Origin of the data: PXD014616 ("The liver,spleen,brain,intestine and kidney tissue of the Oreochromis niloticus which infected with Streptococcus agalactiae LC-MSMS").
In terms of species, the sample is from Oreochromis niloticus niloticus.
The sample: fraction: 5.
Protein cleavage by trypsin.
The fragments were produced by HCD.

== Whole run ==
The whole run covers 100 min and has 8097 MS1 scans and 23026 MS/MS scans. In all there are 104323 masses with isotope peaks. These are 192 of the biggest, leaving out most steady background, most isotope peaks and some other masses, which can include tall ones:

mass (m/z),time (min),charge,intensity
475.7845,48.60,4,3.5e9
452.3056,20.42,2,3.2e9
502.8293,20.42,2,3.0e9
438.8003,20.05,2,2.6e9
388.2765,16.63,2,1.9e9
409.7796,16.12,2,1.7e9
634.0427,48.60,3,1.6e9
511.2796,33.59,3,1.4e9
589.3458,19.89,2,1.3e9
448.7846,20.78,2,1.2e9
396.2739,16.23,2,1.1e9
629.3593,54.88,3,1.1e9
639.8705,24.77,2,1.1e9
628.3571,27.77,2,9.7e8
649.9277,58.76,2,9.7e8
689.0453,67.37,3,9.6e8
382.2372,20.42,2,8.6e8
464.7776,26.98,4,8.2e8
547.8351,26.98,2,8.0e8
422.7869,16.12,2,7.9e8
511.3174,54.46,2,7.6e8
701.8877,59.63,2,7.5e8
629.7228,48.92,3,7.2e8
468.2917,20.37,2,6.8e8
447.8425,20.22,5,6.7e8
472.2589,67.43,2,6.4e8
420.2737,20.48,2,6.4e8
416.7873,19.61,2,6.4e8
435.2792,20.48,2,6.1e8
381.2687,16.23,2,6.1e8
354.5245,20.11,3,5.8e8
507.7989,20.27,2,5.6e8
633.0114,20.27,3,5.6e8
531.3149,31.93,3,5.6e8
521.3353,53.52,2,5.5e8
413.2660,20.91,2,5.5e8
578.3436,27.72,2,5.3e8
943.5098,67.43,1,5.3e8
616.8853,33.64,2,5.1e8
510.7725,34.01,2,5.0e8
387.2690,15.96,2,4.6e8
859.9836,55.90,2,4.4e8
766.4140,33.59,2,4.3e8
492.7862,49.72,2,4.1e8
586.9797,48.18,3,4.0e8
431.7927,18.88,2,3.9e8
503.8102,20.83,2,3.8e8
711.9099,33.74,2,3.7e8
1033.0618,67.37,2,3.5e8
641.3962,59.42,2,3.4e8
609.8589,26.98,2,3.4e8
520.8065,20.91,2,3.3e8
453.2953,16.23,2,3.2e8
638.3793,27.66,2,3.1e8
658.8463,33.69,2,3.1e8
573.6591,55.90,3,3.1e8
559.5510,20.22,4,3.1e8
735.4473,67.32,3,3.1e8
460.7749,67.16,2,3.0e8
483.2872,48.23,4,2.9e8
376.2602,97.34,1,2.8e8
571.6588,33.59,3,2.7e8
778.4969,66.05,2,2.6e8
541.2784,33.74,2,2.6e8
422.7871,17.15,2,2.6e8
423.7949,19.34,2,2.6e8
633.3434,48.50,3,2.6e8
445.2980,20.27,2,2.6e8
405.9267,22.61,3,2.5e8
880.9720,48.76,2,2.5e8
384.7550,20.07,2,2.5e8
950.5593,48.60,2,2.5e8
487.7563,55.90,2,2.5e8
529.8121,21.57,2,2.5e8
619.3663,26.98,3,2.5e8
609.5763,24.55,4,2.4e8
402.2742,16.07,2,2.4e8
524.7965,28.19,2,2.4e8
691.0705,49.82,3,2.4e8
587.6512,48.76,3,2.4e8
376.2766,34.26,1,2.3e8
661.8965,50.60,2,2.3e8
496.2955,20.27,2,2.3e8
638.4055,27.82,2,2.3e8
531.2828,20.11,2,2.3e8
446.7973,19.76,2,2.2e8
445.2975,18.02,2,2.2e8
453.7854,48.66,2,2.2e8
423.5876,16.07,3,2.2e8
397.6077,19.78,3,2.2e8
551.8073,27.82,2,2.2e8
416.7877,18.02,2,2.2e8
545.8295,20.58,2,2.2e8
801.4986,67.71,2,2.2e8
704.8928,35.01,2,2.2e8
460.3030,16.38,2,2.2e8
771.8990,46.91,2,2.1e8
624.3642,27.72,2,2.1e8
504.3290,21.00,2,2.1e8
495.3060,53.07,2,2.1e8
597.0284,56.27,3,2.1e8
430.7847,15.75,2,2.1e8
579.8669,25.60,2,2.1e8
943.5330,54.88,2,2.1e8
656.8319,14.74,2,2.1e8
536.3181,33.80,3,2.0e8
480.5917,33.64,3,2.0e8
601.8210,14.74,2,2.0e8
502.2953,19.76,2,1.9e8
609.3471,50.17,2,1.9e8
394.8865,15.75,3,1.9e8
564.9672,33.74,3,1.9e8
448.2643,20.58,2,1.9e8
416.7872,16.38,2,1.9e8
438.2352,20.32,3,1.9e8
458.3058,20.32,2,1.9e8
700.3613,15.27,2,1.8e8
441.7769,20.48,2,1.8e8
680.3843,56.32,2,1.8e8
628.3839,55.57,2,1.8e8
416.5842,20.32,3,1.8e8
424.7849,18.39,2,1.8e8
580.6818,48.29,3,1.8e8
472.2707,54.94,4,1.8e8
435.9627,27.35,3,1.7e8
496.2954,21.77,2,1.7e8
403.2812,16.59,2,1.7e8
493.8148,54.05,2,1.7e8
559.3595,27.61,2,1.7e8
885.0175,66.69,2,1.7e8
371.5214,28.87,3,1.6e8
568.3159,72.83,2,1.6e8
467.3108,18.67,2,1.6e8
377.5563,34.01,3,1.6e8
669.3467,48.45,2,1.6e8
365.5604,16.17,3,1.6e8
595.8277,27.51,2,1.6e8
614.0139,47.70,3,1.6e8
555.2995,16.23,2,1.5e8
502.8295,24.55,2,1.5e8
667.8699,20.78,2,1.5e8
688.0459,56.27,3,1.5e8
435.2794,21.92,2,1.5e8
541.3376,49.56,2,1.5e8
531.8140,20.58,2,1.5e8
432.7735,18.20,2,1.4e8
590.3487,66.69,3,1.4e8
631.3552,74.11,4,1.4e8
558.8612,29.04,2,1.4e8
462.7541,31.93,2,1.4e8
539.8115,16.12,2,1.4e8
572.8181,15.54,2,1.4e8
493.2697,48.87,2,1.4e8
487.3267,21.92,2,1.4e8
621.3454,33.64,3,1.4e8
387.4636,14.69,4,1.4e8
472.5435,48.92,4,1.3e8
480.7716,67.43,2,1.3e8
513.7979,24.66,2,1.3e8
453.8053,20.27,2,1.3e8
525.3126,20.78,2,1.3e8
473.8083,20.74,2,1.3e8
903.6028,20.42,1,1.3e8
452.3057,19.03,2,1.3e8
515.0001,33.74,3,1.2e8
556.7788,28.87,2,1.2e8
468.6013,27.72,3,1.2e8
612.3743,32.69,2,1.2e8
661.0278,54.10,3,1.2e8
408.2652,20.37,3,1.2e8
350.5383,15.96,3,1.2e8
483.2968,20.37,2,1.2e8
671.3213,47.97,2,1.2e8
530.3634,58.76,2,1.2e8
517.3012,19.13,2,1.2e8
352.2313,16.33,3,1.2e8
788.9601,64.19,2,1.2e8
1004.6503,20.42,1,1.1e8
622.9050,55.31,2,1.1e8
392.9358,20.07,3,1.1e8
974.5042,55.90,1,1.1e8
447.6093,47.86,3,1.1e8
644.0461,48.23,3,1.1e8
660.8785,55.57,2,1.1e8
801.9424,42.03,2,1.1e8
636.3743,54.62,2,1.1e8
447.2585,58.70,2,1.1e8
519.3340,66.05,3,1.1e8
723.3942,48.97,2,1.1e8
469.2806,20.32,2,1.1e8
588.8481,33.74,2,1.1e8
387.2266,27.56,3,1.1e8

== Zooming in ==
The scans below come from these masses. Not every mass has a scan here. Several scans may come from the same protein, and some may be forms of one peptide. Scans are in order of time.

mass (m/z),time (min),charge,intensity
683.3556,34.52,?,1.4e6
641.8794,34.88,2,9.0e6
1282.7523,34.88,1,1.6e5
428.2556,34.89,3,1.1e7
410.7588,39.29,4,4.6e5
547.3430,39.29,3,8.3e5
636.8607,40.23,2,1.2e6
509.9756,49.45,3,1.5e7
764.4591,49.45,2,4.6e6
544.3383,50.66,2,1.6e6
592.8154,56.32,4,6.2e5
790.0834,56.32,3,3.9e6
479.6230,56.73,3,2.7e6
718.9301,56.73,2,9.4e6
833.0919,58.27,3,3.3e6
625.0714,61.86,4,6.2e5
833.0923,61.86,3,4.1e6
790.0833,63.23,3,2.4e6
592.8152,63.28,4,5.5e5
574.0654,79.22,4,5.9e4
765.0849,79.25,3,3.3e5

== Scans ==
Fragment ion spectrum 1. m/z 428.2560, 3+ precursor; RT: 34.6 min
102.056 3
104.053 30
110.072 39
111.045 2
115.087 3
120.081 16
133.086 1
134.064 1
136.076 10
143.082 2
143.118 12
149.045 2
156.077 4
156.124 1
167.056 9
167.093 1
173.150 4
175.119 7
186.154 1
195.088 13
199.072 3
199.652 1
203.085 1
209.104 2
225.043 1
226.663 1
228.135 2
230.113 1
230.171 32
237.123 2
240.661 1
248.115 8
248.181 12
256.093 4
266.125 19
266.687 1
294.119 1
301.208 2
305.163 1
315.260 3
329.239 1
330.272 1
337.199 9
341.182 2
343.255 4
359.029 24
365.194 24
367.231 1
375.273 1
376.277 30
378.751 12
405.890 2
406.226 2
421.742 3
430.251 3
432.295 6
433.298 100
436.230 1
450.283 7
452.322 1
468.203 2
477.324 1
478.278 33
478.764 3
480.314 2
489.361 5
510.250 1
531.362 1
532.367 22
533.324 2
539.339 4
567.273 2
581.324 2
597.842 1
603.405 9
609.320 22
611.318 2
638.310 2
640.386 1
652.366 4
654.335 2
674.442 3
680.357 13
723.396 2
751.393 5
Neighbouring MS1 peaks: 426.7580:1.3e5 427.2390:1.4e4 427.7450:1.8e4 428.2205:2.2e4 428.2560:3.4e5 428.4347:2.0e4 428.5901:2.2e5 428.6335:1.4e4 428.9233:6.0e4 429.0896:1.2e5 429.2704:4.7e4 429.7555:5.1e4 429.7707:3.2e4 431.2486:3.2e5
Sequences that fit:
1) HGAVIMAAVGK[+229.1629] | 99%
Peak assignments: 104.053 (M immonium), 110.072 (H immonium), 115.087 (int AA-CO), 143.082 (int AA), 167.093 (a2), 195.088 (b2), 203.085 (int MA), 228.135 (int GAV), 230.171 (intact tag), 248.115 (b3-H2O), 266.125 (b3), 266.687 (y3²⁺), 305.163 (b6²⁺), 337.199 (a4), 365.194 (b4), 376.277 (y1), 433.298 (y2), 450.283 (a5), 478.278 (b5), 532.367 (y3), 581.324 (a6), 603.405 (y4), 609.320 (b6), 652.366 (a7), 674.442 (y5), 680.357 (b7), 723.396 (a8), 751.393 (b8)

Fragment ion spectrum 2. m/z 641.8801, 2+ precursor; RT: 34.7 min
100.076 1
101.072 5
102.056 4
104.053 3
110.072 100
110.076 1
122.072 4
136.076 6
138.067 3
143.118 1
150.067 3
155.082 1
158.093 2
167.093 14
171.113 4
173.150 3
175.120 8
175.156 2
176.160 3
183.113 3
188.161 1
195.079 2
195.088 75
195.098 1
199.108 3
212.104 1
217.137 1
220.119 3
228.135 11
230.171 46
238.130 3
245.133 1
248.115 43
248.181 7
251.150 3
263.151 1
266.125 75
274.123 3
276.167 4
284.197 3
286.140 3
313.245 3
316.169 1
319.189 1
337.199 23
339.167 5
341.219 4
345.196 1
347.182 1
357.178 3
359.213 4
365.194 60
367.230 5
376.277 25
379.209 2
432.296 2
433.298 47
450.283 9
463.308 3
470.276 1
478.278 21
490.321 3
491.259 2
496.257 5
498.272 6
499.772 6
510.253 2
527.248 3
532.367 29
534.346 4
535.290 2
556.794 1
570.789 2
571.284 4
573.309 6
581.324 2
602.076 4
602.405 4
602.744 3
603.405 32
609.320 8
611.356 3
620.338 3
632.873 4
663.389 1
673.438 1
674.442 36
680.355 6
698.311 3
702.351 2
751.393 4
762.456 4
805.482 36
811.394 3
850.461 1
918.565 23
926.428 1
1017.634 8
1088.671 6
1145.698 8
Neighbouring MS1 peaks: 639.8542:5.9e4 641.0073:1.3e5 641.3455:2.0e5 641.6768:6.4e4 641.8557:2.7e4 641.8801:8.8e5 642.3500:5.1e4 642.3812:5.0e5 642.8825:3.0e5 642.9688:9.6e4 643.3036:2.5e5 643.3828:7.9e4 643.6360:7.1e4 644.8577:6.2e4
The same neutral mass as scan 1, at another charge and at about the same time. The peaks in common include that scan's b6, b7, b8, y1, y2, y3, y4 and y5.
Sequences that fit:
1) HGAVIMAAVGK[+229.1629] | 99%
Peak assignments: 104.053 (M immonium), 110.072 (H immonium), 143.118 (int AV-CO), 167.093 (a2), 171.113 (int AV), 195.088 (b2), 217.137 (int IM-CO), 228.135 (int GAV), 230.171 (intact tag), 238.130 (a3), 245.133 (int IM), 248.115 (b3-H2O), 266.125 (b3), 274.123 (int MAA), 284.197 (int AVI), 316.169 (int IMA), 337.199 (a4), 341.219 (int GAVI), 347.182 (b4-H2O), 365.194 (b4), 376.277 (y1), 433.298 (y2), 450.283 (a5), 478.278 (b5), 532.367 (y3), 581.324 (a6), 603.405 (y4), 609.320 (b6), 632.873 (precursor-H2O²⁺), 674.442 (y5), 680.355 (b7), 751.393 (b8), 805.482 (y6), 850.461 (b9), 918.565 (y7), 1017.634 (y8), 1088.671 (y9), 1145.698 (y10)

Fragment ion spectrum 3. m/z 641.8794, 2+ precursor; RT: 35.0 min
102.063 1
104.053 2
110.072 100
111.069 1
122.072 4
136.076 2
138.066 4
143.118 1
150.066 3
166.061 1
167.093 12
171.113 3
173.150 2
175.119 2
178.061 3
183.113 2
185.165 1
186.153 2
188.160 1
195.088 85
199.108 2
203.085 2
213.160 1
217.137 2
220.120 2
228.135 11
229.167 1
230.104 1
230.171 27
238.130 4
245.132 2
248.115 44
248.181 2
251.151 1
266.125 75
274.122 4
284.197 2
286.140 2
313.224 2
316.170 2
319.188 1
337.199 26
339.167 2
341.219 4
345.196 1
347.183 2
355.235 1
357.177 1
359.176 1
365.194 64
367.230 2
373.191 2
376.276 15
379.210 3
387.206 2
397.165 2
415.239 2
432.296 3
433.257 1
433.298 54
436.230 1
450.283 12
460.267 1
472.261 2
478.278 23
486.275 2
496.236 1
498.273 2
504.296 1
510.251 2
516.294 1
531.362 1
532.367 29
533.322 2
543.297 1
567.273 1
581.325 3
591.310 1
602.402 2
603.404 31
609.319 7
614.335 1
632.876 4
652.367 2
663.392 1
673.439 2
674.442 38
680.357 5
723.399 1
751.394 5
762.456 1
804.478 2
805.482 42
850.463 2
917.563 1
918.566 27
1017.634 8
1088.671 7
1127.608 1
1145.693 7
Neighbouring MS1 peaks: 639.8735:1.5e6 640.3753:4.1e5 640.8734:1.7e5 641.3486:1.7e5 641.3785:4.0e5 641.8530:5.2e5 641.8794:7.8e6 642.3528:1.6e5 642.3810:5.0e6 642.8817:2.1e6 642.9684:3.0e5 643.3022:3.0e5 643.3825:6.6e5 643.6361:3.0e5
The same precursor as scan 2 and at about the same time. Shared peaks include scan 2's y3, y4, y5, y6, y7, y8, y9 and y10.
Sequences that fit:
1) HGAVIMAAVGK[+229.1629] | 99%
Peak assignments: 104.053 (M immonium), 110.072 (H immonium), 143.118 (int AV-CO), 167.093 (a2), 171.113 (int AV), 185.165 (int VI-CO), 195.088 (b2), 203.085 (int MA), 213.160 (int VI), 217.137 (int IM-CO), 228.135 (int GAV), 230.171 (intact tag), 238.130 (a3), 245.132 (int IM), 248.115 (b3-H2O), 266.125 (b3), 274.122 (int MAA), 284.197 (int AVI), 316.170 (int IMA), 337.199 (a4), 341.219 (int GAVI), 347.183 (b4-H2O), 365.194 (b4), 373.191 (int MAAV), 376.276 (y1), 387.206 (int IMAA), 415.239 (int AVIM), 433.298 (y2), 450.283 (a5), 460.267 (b5-H2O), 478.278 (b5), 532.367 (y3), 581.325 (a6), 591.310 (b6-H2O), 603.404 (y4), 609.319 (b6), 632.876 (precursor-H2O²⁺), 674.442 (y5), 680.357 (b7), 723.399 (a8), 751.394 (b8), 805.482 (y6), 850.463 (b9), 918.566 (y7), 1017.634 (y8), 1088.671 (y9), 1145.693 (y10)

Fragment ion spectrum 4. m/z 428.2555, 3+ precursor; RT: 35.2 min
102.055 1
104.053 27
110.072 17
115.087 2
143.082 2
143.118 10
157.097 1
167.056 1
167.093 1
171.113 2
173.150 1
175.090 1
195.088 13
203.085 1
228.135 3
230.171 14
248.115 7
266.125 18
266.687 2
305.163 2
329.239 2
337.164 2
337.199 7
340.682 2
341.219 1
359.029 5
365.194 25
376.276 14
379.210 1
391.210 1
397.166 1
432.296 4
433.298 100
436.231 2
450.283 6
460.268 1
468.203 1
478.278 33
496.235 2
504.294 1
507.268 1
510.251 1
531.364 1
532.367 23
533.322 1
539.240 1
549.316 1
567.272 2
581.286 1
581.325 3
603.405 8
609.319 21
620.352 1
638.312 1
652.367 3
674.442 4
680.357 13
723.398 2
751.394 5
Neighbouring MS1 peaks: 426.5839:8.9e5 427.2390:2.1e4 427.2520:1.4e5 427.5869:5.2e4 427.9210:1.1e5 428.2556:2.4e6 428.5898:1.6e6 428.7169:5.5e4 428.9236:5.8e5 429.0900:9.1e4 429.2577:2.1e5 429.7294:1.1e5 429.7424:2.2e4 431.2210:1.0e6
Same neutral mass as scan 3, at another charge and at about the same time. Shared peaks include scan 3's b6, b7, b8, y1, y2, y3, y4 and y5.
Sequences that fit:
1) HGAVIMAAVGK[+229.1629] | 99%
Peak assignments: 104.053 (M immonium), 110.072 (H immonium), 115.087 (int AA-CO), 143.082 (int AA), 143.118 (int AV-CO), 157.097 (int VG), 167.093 (a2), 171.113 (int AV), 175.090 (int MA-CO), 195.088 (b2), 203.085 (int MA), 228.135 (int GAV), 230.171 (intact tag), 248.115 (b3-H2O), 266.125 (b3), 266.687 (y3²⁺), 305.163 (b6²⁺), 337.199 (a4), 340.682 (b7²⁺), 341.219 (int GAVI), 365.194 (b4), 376.276 (y1), 433.298 (y2), 450.283 (a5), 460.268 (b5-H2O), 478.278 (b5), 532.367 (y3), 581.325 (a6), 603.405 (y4), 609.319 (b6), 674.442 (y5), 680.357 (b7), 723.398 (a8), 751.394 (b8)

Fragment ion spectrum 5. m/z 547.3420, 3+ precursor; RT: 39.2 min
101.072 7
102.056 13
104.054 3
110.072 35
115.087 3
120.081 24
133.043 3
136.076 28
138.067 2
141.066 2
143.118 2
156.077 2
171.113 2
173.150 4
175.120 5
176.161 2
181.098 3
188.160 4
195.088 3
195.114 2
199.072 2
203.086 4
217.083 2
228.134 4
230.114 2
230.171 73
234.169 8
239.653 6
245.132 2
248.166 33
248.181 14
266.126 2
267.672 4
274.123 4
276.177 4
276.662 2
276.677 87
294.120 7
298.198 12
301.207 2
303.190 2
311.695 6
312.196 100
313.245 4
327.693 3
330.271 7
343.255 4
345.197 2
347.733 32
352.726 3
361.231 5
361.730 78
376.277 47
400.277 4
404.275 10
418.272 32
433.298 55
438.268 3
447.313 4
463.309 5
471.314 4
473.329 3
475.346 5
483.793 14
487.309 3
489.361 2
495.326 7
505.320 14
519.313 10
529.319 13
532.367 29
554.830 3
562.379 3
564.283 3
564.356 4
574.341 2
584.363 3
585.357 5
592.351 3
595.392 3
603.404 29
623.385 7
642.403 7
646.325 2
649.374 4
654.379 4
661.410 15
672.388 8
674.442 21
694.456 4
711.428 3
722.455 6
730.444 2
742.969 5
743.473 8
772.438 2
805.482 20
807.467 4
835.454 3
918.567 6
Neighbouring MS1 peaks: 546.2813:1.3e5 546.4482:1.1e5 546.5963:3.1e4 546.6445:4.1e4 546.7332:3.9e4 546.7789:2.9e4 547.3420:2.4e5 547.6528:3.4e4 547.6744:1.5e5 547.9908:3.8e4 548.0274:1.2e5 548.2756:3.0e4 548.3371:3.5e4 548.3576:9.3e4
Against scan 1, this peptide measures about 357.26 Da heavier. The peaks in common include that scan's y1, y2, y3, y4 and y5. Shifted by that mass, divided by the ion's charge: scan 1's b3 to 623.385 (b4 here), b4 to 722.455 (b5 here), b6²⁺ to 483.793 (b7²⁺ here).
Sequences that fit:
1) [+229.1629]-KHGAVIMAAVGK[+229.1629] | 95%
Peak assignments: 104.054 (M immonium), 110.072 (H immonium), 143.118 (int AV-CO), 171.113 (int AV), 195.088 (int HG), 203.086 (int MA), 228.134 (int GAV), 230.171 (intact tag), 239.653 (b2-NH3²⁺), 245.132 (int IM), 248.166 (b2²⁺), 266.126 (int HGA), 267.672 (b3-H2O²⁺), 274.123 (int MAA), 276.677 (b3²⁺), 303.190 (b4-H2O²⁺), 312.196 (b4²⁺), 330.271 (a1), 352.726 (b5-H2O²⁺), 361.730 (b5²⁺), 376.277 (y1), 418.272 (b6²⁺), 433.298 (y2), 483.793 (b7²⁺), 495.326 (b2), 519.313 (b8²⁺), 532.367 (y3), 554.830 (b9²⁺), 595.392 (a4), 603.404 (y4), 623.385 (b4), 674.442 (y5), 694.456 (a5), 722.455 (b5), 805.482 (y6), 918.567 (y7)

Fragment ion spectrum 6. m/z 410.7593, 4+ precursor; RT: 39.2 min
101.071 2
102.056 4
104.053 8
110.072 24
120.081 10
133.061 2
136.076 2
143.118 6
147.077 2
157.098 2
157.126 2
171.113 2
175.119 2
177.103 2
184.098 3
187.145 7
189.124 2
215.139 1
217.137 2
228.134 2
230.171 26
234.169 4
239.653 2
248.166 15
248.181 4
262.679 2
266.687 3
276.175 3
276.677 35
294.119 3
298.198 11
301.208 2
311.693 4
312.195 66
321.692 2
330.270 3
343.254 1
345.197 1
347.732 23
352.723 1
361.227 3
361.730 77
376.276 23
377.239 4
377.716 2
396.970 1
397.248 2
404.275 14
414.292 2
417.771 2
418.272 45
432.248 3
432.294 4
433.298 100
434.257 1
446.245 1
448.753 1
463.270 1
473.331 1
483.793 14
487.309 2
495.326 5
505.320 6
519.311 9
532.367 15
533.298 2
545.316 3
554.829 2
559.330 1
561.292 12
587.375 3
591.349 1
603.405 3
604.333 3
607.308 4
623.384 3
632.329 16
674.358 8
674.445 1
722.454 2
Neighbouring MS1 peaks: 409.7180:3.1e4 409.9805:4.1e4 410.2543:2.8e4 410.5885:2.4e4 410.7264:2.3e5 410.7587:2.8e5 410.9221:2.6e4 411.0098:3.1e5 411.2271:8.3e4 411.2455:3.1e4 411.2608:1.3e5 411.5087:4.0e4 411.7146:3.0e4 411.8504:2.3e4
The same neutral mass as scan 5, in a different charge state and at about the same time. The peaks in common include that scan's b7²⁺, b8²⁺, b9²⁺, y1, y2, y3, y4 and y5.
Sequences that fit:
1) [+229.1629]-KHGAVIMAAVGK[+229.1629] | 70%
2) K[+229.1629]HGAVIMAAVGK[+229.1629] | 30%
Peak assignments (first sequence): 104.053 (M immonium), 110.072 (H immonium), 143.118 (int AV-CO), 157.098 (int VG), 171.113 (int AV), 228.134 (int GAV), 230.171 (intact tag), 239.653 (b2-NH3²⁺), 248.166 (b2²⁺), 266.687 (y3²⁺), 276.677 (b3²⁺), 312.195 (b4²⁺), 330.270 (a1), 352.723 (b5-H2O²⁺), 361.730 (b5²⁺), 376.276 (y1), 418.272 (b6²⁺), 433.298 (y2), 483.793 (b7²⁺), 495.326 (b2), 519.311 (b8²⁺), 532.367 (y3), 554.829 (b9²⁺), 603.405 (y4), 623.384 (b4), 674.445 (y5), 722.454 (b5)

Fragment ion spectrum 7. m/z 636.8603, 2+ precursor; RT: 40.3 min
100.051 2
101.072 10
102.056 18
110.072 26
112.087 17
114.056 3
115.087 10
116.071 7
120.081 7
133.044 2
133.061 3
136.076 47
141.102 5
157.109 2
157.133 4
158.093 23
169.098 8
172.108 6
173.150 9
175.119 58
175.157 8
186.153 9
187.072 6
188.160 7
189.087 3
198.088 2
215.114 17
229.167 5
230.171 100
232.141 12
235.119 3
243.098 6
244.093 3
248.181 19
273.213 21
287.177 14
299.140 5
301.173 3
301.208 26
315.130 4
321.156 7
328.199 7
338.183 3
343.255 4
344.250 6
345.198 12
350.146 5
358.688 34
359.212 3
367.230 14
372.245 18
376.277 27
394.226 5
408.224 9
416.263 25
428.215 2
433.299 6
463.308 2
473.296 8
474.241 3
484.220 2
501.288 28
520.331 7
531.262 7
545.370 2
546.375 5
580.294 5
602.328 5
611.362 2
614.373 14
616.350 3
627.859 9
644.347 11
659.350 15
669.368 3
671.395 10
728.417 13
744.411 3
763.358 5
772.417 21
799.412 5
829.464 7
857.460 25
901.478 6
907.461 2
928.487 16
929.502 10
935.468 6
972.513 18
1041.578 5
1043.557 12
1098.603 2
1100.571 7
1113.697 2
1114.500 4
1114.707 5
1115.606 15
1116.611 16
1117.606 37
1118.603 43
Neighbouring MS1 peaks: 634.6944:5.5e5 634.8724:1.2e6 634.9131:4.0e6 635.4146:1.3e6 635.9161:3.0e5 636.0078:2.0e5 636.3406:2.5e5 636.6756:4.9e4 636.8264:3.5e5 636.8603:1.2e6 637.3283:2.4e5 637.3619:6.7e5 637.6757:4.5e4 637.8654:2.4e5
Sequences that fit:
1) [+229.1629]-AAEIGGEALGR | 99%
Peak assignments: 102.056 (E immonium), 112.087 (R-NH3 immonium), 157.109 (y1-H2O), 158.093 (y1-NH3), 175.119 (y1), 215.114 (y2-NH3), 230.171 (intact tag), 232.141 (y2), 244.093 (int GGE), 273.213 (a1), 301.208 (b1), 315.130 (int GGEA), 328.199 (y3-NH3), 344.250 (a2), 372.245 (b2), 416.263 (y4), 473.296 (a3), 501.288 (b3), 602.328 (y6), 614.373 (b4), 627.859 (precursor-H2O²⁺), 659.350 (y7), 671.395 (b5), 728.417 (b6), 829.464 (a7), 857.460 (b7), 901.478 (y9), 972.513 (y10), 1041.578 (b9), 1098.603 (b10)

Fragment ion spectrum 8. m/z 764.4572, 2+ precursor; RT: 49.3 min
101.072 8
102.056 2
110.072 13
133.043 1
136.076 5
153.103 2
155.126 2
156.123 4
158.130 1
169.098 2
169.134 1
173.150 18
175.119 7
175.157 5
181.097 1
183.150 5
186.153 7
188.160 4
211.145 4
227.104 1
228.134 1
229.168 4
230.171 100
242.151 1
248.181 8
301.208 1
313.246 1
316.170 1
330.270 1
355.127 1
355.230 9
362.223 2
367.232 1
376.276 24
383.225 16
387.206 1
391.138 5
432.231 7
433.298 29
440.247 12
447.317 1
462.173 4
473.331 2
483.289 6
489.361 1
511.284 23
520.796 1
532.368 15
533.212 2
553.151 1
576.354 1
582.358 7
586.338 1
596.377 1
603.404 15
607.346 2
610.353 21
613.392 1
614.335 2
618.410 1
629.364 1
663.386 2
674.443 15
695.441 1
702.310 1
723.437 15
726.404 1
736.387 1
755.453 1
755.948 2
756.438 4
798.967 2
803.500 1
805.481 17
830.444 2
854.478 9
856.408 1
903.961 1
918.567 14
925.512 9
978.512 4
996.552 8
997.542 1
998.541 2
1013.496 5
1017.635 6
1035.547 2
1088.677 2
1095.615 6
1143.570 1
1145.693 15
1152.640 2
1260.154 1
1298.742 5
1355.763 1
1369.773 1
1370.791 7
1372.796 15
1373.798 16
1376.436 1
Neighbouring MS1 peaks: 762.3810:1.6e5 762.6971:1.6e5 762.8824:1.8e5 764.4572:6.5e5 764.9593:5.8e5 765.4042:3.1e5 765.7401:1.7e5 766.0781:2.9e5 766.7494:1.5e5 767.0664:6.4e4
Against scan 1, this peptide measures about 245.15 Da heavier. Shared peaks include scan 1's y1, y2, y3, y4 and y5. Moved by the same mass: that scan's b2 to 440.247, b3 to 511.284, b4 to 610.353, b5 to 723.437, b6 to 854.478.
Sequences that fit:
1) [+229.1629]-H[+15.9949]GAVIMAAVGK[+229.1629] | 99%
Peak assignments: 110.072 (H immonium), 228.134 (int GAV), 230.171 (intact tag), 242.151 (int AAV), 316.170 (int IMA), 355.230 (a1), 362.223 (b5²⁺), 376.276 (y1), 383.225 (b1), 387.206 (int IMAA), 433.298 (y2), 440.247 (b2), 483.289 (a3), 511.284 (b3), 532.368 (y3), 582.358 (a4), 603.404 (y4), 610.353 (b4), 674.443 (y5), 695.441 (a5), 723.437 (b5), 755.453 (precursor-H2O²⁺), 755.948 (precursor-NH3²⁺), 805.481 (y6), 854.478 (b6), 918.567 (y7), 925.512 (b7), 996.552 (b8), 1017.635 (y8), 1088.677 (y9), 1095.615 (b9), 1145.693 (y10), 1152.640 (b10)

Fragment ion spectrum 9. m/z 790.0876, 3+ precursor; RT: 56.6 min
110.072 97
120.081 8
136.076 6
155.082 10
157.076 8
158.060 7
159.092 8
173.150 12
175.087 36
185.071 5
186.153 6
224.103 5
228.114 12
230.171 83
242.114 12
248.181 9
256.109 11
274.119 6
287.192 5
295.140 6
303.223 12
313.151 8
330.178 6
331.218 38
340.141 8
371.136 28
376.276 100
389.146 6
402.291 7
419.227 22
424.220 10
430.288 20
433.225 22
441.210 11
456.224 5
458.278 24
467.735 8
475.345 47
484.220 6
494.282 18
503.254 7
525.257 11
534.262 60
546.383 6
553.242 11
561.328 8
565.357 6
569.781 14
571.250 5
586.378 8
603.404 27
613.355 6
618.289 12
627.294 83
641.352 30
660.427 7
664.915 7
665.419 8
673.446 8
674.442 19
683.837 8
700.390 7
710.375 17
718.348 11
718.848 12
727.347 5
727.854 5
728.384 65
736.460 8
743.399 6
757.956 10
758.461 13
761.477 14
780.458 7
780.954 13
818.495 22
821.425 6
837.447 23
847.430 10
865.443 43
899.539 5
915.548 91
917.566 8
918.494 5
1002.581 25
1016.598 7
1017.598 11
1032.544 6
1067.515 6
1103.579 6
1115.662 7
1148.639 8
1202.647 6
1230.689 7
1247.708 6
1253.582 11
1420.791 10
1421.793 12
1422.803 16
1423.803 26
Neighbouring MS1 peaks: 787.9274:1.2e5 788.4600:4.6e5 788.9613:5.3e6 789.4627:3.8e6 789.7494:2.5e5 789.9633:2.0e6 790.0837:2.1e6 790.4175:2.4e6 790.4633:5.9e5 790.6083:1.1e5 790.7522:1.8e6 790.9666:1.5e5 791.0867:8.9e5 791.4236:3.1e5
Sequences that fit:
1) [+229.1629]-TYFSHW[+15.9949]ADLSPGSAQVK[+229.1629] | 90%
Peak assignments: 110.072 (H immonium), 120.081 (F immonium), 136.076 (Y immonium), 155.082 (int PG), 159.092 (W immonium), 224.103 (int SPG-H2O), 230.171 (intact tag), 242.114 (int SPG), 274.119 (int W[+15.9949]A), 303.223 (a1), 313.151 (int PGSA), 331.218 (b1), 340.141 (int HW[+15.9949]), 376.276 (y1), 389.146 (int W[+15.9949]AD), 424.220 (b5-H2O²⁺), 433.225 (b5²⁺), 441.210 (int PGSAQ), 458.278 (y7²⁺), 475.345 (y2), 494.282 (b2), 525.257 (b6-H2O²⁺), 534.262 (b6²⁺), 569.781 (b7²⁺), 586.378 (y3-NH3), 603.404 (y3), 613.355 (a3), 618.289 (b8-H2O²⁺), 627.294 (b8²⁺), 641.352 (b3), 674.442 (y4), 683.837 (b9²⁺), 700.390 (a4), 710.375 (b4-H2O), 718.348 (b10-H2O²⁺), 718.848 (b10-H2O²⁺+i), 727.347 (b10²⁺), 727.854 (b10²⁺+i), 728.384 (b4), 743.399 (y12-H2O²⁺), 761.477 (y5), 818.495 (y6), 837.447 (a5), 847.430 (b5-H2O), 865.443 (b5), 915.548 (y7), 1002.581 (y8), 1067.515 (b6), 1115.662 (y9), 1230.689 (y10), 1253.582 (b8)

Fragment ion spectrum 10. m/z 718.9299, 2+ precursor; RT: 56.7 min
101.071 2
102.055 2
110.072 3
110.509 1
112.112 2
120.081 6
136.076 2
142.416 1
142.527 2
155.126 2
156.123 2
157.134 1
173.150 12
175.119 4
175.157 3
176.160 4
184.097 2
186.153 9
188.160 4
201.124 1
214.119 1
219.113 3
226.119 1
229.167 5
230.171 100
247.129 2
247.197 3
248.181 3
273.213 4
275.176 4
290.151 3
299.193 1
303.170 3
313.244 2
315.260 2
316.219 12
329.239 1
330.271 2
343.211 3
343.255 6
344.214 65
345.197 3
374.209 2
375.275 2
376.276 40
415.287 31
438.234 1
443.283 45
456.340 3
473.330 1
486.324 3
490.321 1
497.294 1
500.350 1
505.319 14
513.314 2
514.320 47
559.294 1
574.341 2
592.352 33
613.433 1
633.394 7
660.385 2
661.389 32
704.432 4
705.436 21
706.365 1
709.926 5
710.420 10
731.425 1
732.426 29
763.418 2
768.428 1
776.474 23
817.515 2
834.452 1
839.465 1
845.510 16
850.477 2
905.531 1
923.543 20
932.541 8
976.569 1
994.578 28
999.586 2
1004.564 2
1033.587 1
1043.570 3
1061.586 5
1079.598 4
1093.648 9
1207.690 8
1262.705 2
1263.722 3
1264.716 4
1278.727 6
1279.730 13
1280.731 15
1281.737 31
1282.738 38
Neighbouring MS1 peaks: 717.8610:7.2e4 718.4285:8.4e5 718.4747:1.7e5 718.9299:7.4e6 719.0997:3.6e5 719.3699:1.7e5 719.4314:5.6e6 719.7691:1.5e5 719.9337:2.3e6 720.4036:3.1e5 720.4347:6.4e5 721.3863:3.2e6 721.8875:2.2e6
Sequences that fit:
1) [+229.1629]-NVAFALSEK[+229.1629] | 99%
Peak assignments: 102.055 (E immonium), 120.081 (F immonium), 201.124 (int LS), 219.113 (int AF), 230.171 (intact tag), 290.151 (int AFA), 316.219 (a1), 344.214 (b1), 376.276 (y1), 415.287 (a2), 443.283 (b2), 486.324 (a3), 497.294 (b3-NH3), 505.319 (y2), 514.320 (b3), 574.341 (y3-H2O), 592.352 (y3), 633.394 (a4), 661.389 (b4), 704.432 (a5), 705.436 (y4), 709.926 (precursor-H2O²⁺), 710.420 (precursor-NH3²⁺), 732.426 (b5), 776.474 (y5), 817.515 (a6), 845.510 (b6), 905.531 (y6-H2O), 923.543 (y6), 932.541 (b7), 976.569 (y7-H2O), 994.578 (y7), 1033.587 (a8), 1043.570 (b8-H2O), 1061.586 (b8), 1093.648 (y8)

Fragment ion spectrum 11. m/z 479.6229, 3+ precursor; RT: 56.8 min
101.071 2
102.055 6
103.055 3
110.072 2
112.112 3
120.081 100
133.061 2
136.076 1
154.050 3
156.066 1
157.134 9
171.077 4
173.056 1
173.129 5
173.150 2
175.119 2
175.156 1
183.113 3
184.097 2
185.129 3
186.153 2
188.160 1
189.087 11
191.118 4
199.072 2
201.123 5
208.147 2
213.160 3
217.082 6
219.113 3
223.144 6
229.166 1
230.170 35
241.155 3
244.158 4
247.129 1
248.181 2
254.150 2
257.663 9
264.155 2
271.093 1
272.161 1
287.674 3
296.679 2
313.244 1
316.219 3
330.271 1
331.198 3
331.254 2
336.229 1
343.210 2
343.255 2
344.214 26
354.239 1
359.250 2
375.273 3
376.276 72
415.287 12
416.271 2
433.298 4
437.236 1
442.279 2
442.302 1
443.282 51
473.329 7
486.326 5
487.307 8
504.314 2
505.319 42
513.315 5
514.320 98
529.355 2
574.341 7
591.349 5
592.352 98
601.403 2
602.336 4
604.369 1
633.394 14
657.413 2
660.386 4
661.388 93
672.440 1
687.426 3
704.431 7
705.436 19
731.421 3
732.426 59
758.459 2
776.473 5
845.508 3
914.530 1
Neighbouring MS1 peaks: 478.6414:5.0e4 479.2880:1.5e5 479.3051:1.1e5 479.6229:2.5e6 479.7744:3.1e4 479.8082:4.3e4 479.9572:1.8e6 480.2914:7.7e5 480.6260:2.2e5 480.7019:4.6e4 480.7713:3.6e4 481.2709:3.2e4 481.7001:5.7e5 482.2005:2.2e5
The same neutral mass as scan 10, in a different charge state and at about the same time. The peaks in common include scan 10's b4, b5, b6, y1, y2, y3, y4 and y5.
Sequences that fit:
1) [+229.1629]-NVAFALSEK[+229.1629] | 99%
Peak assignments: 102.055 (E immonium), 120.081 (F immonium), 157.134 (int AL-CO), 173.129 (int LS-CO), 183.113 (int LS-H2O), 185.129 (int AL), 189.087 (int SE-CO), 191.118 (int AF-CO), 199.072 (int SE-H2O), 201.123 (int LS), 217.082 (int SE), 219.113 (int AF), 230.170 (intact tag), 244.158 (y2-H2O²⁺), 254.150 (int ALS-H2O), 272.161 (int ALS), 287.674 (y3-H2O²⁺), 296.679 (y3²⁺), 316.219 (a1), 344.214 (b1), 359.250 (y1-NH3), 376.276 (y1), 415.287 (a2), 443.282 (b2), 486.326 (a3), 487.307 (y2-H2O), 505.319 (y2), 514.320 (b3), 574.341 (y3-H2O), 592.352 (y3), 633.394 (a4), 661.388 (b4), 687.426 (y4-H2O), 704.431 (a5), 705.436 (y4), 732.426 (b5), 758.459 (y5-H2O), 776.473 (y5), 845.508 (b6), 914.530 (b7-H2O)

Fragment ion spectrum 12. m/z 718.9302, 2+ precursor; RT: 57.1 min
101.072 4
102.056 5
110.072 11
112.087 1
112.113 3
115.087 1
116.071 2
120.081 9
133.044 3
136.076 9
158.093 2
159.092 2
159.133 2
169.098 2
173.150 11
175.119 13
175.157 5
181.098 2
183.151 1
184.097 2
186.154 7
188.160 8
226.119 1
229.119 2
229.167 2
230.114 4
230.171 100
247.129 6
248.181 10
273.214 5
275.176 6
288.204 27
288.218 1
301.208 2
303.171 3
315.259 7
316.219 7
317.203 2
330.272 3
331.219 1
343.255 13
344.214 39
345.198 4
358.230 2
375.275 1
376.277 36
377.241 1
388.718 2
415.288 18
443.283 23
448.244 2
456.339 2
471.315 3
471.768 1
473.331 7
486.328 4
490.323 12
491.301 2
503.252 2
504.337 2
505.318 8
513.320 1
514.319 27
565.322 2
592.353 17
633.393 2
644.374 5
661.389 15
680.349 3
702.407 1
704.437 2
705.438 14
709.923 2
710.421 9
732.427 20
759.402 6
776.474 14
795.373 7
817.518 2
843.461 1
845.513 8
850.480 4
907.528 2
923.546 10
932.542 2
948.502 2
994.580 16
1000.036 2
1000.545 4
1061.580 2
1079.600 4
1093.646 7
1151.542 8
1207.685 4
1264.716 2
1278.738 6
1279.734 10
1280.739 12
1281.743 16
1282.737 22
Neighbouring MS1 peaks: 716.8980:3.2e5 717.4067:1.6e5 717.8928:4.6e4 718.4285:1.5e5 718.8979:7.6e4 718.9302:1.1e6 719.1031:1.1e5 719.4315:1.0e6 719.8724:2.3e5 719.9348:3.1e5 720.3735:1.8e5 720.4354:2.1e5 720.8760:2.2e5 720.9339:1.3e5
Same precursor as scan 10 and at about the same time. Shared peaks include that scan's y1, y2, y3, y4, y5, y6, y7 and y8.
Sequences that fit:
1) [+229.1629]-NVAFALSEK[+229.1629] | 99%
Peak assignments: 102.056 (E immonium), 120.081 (F immonium), 230.171 (intact tag), 316.219 (a1), 344.214 (b1), 376.277 (y1), 415.288 (a2), 443.283 (b2), 486.328 (a3), 505.318 (y2), 514.319 (b3), 592.353 (y3), 633.393 (a4), 661.389 (b4), 705.438 (y4), 709.923 (precursor-H2O²⁺), 710.421 (precursor-NH3²⁺), 732.427 (b5), 776.474 (y5), 817.518 (a6), 845.513 (b6), 923.546 (y6), 932.542 (b7), 994.580 (y7), 1061.580 (b8), 1093.646 (y8)

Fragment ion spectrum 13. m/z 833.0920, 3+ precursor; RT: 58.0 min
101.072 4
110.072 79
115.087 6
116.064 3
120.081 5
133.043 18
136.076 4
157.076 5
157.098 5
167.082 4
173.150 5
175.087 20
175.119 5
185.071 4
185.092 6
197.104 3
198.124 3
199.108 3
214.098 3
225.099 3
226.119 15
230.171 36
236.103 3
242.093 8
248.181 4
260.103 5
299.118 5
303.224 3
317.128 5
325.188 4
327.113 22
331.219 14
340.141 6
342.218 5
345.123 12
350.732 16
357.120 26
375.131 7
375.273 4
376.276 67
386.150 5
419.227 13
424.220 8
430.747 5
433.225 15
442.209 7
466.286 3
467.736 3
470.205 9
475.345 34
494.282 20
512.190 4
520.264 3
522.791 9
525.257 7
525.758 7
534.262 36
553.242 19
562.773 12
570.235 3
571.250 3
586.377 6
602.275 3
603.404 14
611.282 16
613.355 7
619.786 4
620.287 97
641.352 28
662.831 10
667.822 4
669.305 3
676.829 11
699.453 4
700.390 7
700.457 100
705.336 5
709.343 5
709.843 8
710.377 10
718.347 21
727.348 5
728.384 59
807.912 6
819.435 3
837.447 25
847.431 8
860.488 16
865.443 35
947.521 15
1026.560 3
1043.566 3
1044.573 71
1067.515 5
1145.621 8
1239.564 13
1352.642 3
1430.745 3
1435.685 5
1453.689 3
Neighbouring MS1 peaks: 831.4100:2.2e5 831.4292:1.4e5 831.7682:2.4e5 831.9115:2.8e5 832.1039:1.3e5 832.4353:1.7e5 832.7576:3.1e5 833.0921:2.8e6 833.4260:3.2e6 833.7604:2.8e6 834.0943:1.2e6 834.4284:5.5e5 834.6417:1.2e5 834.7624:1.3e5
Sequences that fit:
1) [+229.1629]-TYFSHW[+15.9949]GDLTPSC[+57.0215]PQVK[+229.1629] | 90%
Peak assignments: 101.072 (Q immonium), 110.072 (H immonium), 120.081 (F immonium), 133.043 (C(cam) immonium), 136.076 (Y immonium), 157.098 (int PS-CO), 167.082 (int PS-H2O), 185.092 (int PS), 197.104 (int SH-CO), 198.124 (int PQ-CO), 199.108 (int TP), 225.099 (int SH), 226.119 (int PQ), 230.171 (intact tag), 260.103 (int W[+15.9949]G), 303.224 (a1), 325.188 (int PQV), 327.113 (int PSC[+57.0215]-H2O), 331.219 (b1), 340.141 (int HW[+15.9949]), 342.218 (y4-NH3²⁺), 345.123 (int PSC[+57.0215]), 350.732 (y4²⁺), 375.131 (int W[+15.9949]GD), 376.276 (y1), 386.150 (int C[+57.0215]PQ), 424.220 (b5-H2O²⁺), 430.747 (y5²⁺), 433.225 (b5²⁺), 466.286 (a2), 475.345 (y2), 494.282 (b2), 512.190 (int HW[+15.9949]GD), 522.791 (y7²⁺), 525.257 (b6-H2O²⁺), 525.758 (b6-H2O²⁺+i), 534.262 (b6²⁺), 562.773 (b7²⁺), 570.235 (int PSC[+57.0215]PQ), 586.377 (y3-NH3), 603.404 (y3), 611.282 (b8-H2O²⁺), 613.355 (a3), 620.287 (b8²⁺), 641.352 (b3), 667.822 (b9-H2O²⁺), 669.305 (int PSC[+57.0215]PQV), 676.829 (b9²⁺), 700.390 (a4), 700.457 (y4), 710.377 (b4-H2O), 718.347 (b10-H2O²⁺), 727.348 (b10²⁺), 728.384 (b4), 807.912 (y12-H2O²⁺), 837.447 (a5), 847.431 (b5-H2O), 860.488 (y5), 865.443 (b5), 947.521 (y6), 1026.560 (y7-H2O), 1044.573 (y7), 1067.515 (b6), 1145.621 (y8), 1239.564 (b8), 1352.642 (b9), 1430.745 (y11), 1435.685 (b10-H2O), 1453.689 (b10)

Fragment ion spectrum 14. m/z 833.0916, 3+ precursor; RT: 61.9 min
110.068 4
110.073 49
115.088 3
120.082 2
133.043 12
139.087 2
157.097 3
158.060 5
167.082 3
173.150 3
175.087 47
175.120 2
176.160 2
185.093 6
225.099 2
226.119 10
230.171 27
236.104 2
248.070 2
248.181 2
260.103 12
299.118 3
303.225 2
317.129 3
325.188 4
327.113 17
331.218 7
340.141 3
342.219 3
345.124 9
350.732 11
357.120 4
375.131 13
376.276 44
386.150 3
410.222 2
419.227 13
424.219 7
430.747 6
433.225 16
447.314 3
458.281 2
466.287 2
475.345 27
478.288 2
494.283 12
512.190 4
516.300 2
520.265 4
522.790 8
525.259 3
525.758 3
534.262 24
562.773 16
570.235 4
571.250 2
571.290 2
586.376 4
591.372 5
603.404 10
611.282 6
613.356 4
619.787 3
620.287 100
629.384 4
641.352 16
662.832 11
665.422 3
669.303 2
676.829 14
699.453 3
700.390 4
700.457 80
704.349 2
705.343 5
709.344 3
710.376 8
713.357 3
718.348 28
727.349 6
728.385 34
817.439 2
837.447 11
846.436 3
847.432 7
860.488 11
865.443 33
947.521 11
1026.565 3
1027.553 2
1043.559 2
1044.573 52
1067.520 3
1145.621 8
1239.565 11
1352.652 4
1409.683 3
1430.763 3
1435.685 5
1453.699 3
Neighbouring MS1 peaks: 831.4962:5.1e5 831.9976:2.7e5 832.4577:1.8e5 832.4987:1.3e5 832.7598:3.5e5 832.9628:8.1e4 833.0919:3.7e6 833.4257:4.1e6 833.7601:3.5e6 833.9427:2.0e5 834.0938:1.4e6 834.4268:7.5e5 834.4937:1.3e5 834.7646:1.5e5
Same precursor as scan 13, but 4 min later. Recurring here: that scan's y4²⁺, y5, y5²⁺, y6, y7, y7²⁺, y8 and y11.
Sequences that fit:
1) [+229.1629]-TYFSHW[+15.9949]GDLTPSC[+57.0215]PQVK[+229.1629] | 90%
Peak assignments: 110.073 (H immonium), 120.082 (F immonium), 133.043 (C(cam) immonium), 157.097 (int PS-CO), 167.082 (int PS-H2O), 185.093 (int PS), 225.099 (int SH), 226.119 (int PQ), 230.171 (intact tag), 248.070 (int SC[+57.0215]), 260.103 (int W[+15.9949]G), 303.225 (a1), 325.188 (int PQV), 327.113 (int PSC[+57.0215]-H2O), 331.218 (b1), 340.141 (int HW[+15.9949]), 342.219 (y4-NH3²⁺), 345.124 (int PSC[+57.0215]), 350.732 (y4²⁺), 375.131 (int W[+15.9949]GD), 376.276 (y1), 386.150 (int C[+57.0215]PQ), 424.219 (b5-H2O²⁺), 430.747 (y5²⁺), 433.225 (b5²⁺), 466.287 (a2), 475.345 (y2), 494.283 (b2), 512.190 (int HW[+15.9949]GD), 522.790 (y7²⁺), 525.259 (b6-H2O²⁺), 525.758 (b6-H2O²⁺+i), 534.262 (b6²⁺), 562.773 (b7²⁺), 570.235 (int PSC[+57.0215]PQ), 586.376 (y3-NH3), 603.404 (y3), 611.282 (b8-H2O²⁺), 613.356 (a3), 620.287 (b8²⁺), 641.352 (b3), 669.303 (int PSC[+57.0215]PQV), 676.829 (b9²⁺), 700.390 (a4), 700.457 (y4), 710.376 (b4-H2O), 718.348 (b10-H2O²⁺), 727.349 (b10²⁺), 728.385 (b4), 837.447 (a5), 847.432 (b5-H2O), 860.488 (y5), 865.443 (b5), 947.521 (y6), 1026.565 (y7-H2O), 1027.553 (y7-NH3), 1044.573 (y7), 1067.520 (b6), 1145.621 (y8), 1239.565 (b8), 1352.652 (b9), 1430.763 (y11), 1435.685 (b10-H2O), 1453.699 (b10)

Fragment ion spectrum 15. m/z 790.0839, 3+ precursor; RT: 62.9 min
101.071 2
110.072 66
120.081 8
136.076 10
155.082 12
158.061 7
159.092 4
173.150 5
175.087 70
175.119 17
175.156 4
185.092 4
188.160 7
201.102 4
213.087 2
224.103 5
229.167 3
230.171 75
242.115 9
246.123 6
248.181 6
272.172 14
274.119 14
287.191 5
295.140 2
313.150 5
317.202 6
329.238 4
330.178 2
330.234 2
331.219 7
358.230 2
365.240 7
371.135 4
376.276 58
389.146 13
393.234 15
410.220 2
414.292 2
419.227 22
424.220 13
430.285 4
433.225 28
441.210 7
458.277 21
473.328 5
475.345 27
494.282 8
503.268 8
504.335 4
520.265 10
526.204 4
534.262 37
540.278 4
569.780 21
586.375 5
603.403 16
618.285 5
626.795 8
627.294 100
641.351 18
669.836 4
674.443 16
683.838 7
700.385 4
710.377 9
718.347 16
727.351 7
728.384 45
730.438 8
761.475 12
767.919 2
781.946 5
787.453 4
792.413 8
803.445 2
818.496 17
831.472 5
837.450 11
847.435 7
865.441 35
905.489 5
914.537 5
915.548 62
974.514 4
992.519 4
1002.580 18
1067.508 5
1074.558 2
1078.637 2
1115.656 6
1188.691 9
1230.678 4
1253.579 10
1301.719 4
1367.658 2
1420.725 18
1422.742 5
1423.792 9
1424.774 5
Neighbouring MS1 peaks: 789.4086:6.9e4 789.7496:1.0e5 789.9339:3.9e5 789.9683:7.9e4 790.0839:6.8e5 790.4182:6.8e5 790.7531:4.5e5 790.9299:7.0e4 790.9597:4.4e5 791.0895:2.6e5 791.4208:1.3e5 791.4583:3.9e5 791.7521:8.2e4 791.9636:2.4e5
Same precursor as scan 9, but 6 min later. Recurring here: scan 9's y3, y4, y5, y6, y7, y7²⁺, y8 and y9.
Sequences that fit:
1) [+229.1629]-TYFSHW[+15.9949]ADLSPGSAQVK[+229.1629] | 90%
Peak assignments: 101.071 (Q immonium), 110.072 (H immonium), 120.081 (F immonium), 136.076 (Y immonium), 155.082 (int PG), 159.092 (W immonium), 185.092 (int SP), 224.103 (int SPG-H2O), 230.171 (intact tag), 242.115 (int SPG), 246.123 (int W[+15.9949]A-CO), 274.119 (int W[+15.9949]A), 313.150 (int PGSA), 331.219 (b1), 376.276 (y1), 389.146 (int W[+15.9949]AD), 424.220 (b5-H2O²⁺), 433.225 (b5²⁺), 441.210 (int PGSAQ), 458.277 (y7²⁺), 475.345 (y2), 494.282 (b2), 526.204 (int HW[+15.9949]AD), 534.262 (b6²⁺), 540.278 (int PGSAQV), 569.780 (b7²⁺), 586.375 (y3-NH3), 603.403 (y3), 618.285 (b8-H2O²⁺), 627.294 (b8²⁺), 641.351 (b3), 674.443 (y4), 683.838 (b9²⁺), 700.385 (a4), 710.377 (b4-H2O), 718.347 (b10-H2O²⁺), 727.351 (b10²⁺), 728.384 (b4), 761.475 (y5), 818.496 (y6), 837.450 (a5), 847.435 (b5-H2O), 865.441 (b5), 915.548 (y7), 1002.580 (y8), 1067.508 (b6), 1115.656 (y9), 1253.579 (b8), 1301.719 (y11)

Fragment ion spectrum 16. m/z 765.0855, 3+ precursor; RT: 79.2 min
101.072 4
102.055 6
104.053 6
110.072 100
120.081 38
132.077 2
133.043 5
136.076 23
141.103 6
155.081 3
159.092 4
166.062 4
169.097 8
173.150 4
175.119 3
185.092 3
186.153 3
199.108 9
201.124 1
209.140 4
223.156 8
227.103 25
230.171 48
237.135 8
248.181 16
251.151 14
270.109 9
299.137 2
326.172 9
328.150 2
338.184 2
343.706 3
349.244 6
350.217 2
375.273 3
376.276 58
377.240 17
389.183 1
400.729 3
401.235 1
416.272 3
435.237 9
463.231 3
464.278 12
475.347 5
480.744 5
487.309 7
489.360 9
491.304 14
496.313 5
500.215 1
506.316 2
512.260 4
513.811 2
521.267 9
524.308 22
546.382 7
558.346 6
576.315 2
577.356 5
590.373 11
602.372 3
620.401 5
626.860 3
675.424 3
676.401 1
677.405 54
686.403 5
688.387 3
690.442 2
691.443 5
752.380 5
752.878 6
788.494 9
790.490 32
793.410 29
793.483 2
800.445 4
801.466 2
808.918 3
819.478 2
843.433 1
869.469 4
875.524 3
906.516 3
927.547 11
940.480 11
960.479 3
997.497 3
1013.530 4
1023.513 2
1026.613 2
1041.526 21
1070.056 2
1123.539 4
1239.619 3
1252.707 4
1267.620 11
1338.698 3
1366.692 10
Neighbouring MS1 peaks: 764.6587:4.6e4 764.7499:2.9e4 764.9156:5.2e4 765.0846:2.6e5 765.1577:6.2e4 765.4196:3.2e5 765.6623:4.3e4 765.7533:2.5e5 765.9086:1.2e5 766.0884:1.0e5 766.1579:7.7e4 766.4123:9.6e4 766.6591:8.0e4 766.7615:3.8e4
Sequences that fit:
1) [+229.1629]-FFPGDFTPEVHLSVDK[+229.1629] | 99%
Peak assignments: 102.055 (E immonium), 110.072 (H immonium), 120.081 (F immonium), 155.081 (int PG), 199.108 (int TP), 201.124 (int LS), 209.140 (int VH-CO), 223.156 (int HL-CO), 227.103 (int PE), 230.171 (intact tag), 237.135 (int VH), 251.151 (int HL), 270.109 (int PGD), 326.172 (int PEV), 328.150 (int TPE), 338.184 (int HLS), 349.244 (a1), 350.217 (int VHL), 376.276 (y1), 377.240 (b1), 463.231 (int PEVH), 464.278 (y6²⁺), 491.304 (y2), 496.313 (a2), 513.811 (y7²⁺), 524.308 (b2), 576.315 (int PEVHL), 590.373 (y3), 626.860 (y9²⁺), 677.405 (y4), 752.380 (b11²⁺), 752.878 (b11²⁺+i), 790.490 (y5), 793.410 (b5), 808.918 (b12²⁺), 843.433 (b13-H2O²⁺), 927.547 (y6), 940.480 (b6), 1013.530 (a7), 1023.513 (b7-H2O), 1026.613 (y7), 1041.526 (b7), 1252.707 (y9), 1267.620 (b9), 1338.698 (a10), 1366.692 (b10)

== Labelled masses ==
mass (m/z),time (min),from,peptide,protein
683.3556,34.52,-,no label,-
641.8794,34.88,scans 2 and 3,HGAVIMAAVGK[+229.1629],a variant or close relative of Hemoglobin subunit alpha-B (A0A669CMU2)
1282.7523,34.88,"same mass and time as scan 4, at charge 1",HGAVIMAAVGK[+229.1629],a variant or close relative of Hemoglobin subunit alpha-B (A0A669CMU2)
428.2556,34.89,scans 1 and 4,HGAVIMAAVGK[+229.1629],a variant or close relative of Hemoglobin subunit alpha-B (A0A669CMU2)
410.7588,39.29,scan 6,[+229.1629]-KHGAVIMAAVGK[+229.1629] (site uncertain),a variant or close relative of Hemoglobin subunit alpha-B (A0A669CMU2)
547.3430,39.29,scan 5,[+229.1629]-KHGAVIMAAVGK[+229.1629],a variant or close relative of Hemoglobin subunit alpha-B (A0A669CMU2)
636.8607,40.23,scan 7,[+229.1629]-AAEIGGEALGR,Hemoglobin subunit alpha-B (A0A669CMU2) (or a close relative)
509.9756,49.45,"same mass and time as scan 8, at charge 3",[+229.1629]-H[+15.9949]GAVIMAAVGK[+229.1629],a variant or close relative of Hemoglobin subunit alpha-B (A0A669CMU2)
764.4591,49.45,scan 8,[+229.1629]-H[+15.9949]GAVIMAAVGK[+229.1629],a variant or close relative of Hemoglobin subunit alpha-B (A0A669CMU2)
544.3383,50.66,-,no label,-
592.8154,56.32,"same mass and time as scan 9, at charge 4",[+229.1629]-TYFSHW[+15.9949]ADLSPGSAQVK[+229.1629],Hemoglobin subunit alpha-B (A0A669CMU2) (or a close relative)
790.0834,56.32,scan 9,[+229.1629]-TYFSHW[+15.9949]ADLSPGSAQVK[+229.1629],Hemoglobin subunit alpha-B (A0A669CMU2) (or a close relative)
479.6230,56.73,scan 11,[+229.1629]-NVAFALSEK[+229.1629],a variant or close relative of Hemoglobin subunit alpha-B (A0A669CMU2)
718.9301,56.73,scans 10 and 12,[+229.1629]-NVAFALSEK[+229.1629],a variant or close relative of Hemoglobin subunit alpha-B (A0A669CMU2)
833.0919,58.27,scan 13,[+229.1629]-TYFSHW[+15.9949]GDLTPSC[+57.0215]PQVK[+229.1629],a variant or close relative of Hemoglobin subunit alpha-B (A0A669CMU2)
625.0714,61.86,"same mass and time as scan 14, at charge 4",[+229.1629]-TYFSHW[+15.9949]GDLTPSC[+57.0215]PQVK[+229.1629],a variant or close relative of Hemoglobin subunit alpha-B (A0A669CMU2)
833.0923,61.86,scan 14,[+229.1629]-TYFSHW[+15.9949]GDLTPSC[+57.0215]PQVK[+229.1629],a variant or close relative of Hemoglobin subunit alpha-B (A0A669CMU2)
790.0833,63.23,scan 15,[+229.1629]-TYFSHW[+15.9949]ADLSPGSAQVK[+229.1629],Hemoglobin subunit alpha-B (A0A669CMU2) (or a close relative)
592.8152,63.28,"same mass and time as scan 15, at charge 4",[+229.1629]-TYFSHW[+15.9949]ADLSPGSAQVK[+229.1629],Hemoglobin subunit alpha-B (A0A669CMU2) (or a close relative)
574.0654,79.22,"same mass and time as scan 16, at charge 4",[+229.1629]-FFPGDFTPEVHLSVDK[+229.1629],a variant or close relative of Hemoglobin subunit alpha-B (A0A669CMU2)
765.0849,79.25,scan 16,[+229.1629]-FFPGDFTPEVHLSVDK[+229.1629],a variant or close relative of Hemoglobin subunit alpha-B (A0A669CMU2)

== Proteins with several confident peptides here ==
- Scans 1, 2, 3, 4, 5, 6, 7, 8, 9, 10, 11, 12, 13, 14, 15 and 16: 7 peptides of Hemoglobin subunit alpha-B (LOC109201896, A0A669CMU2) or of its close relatives.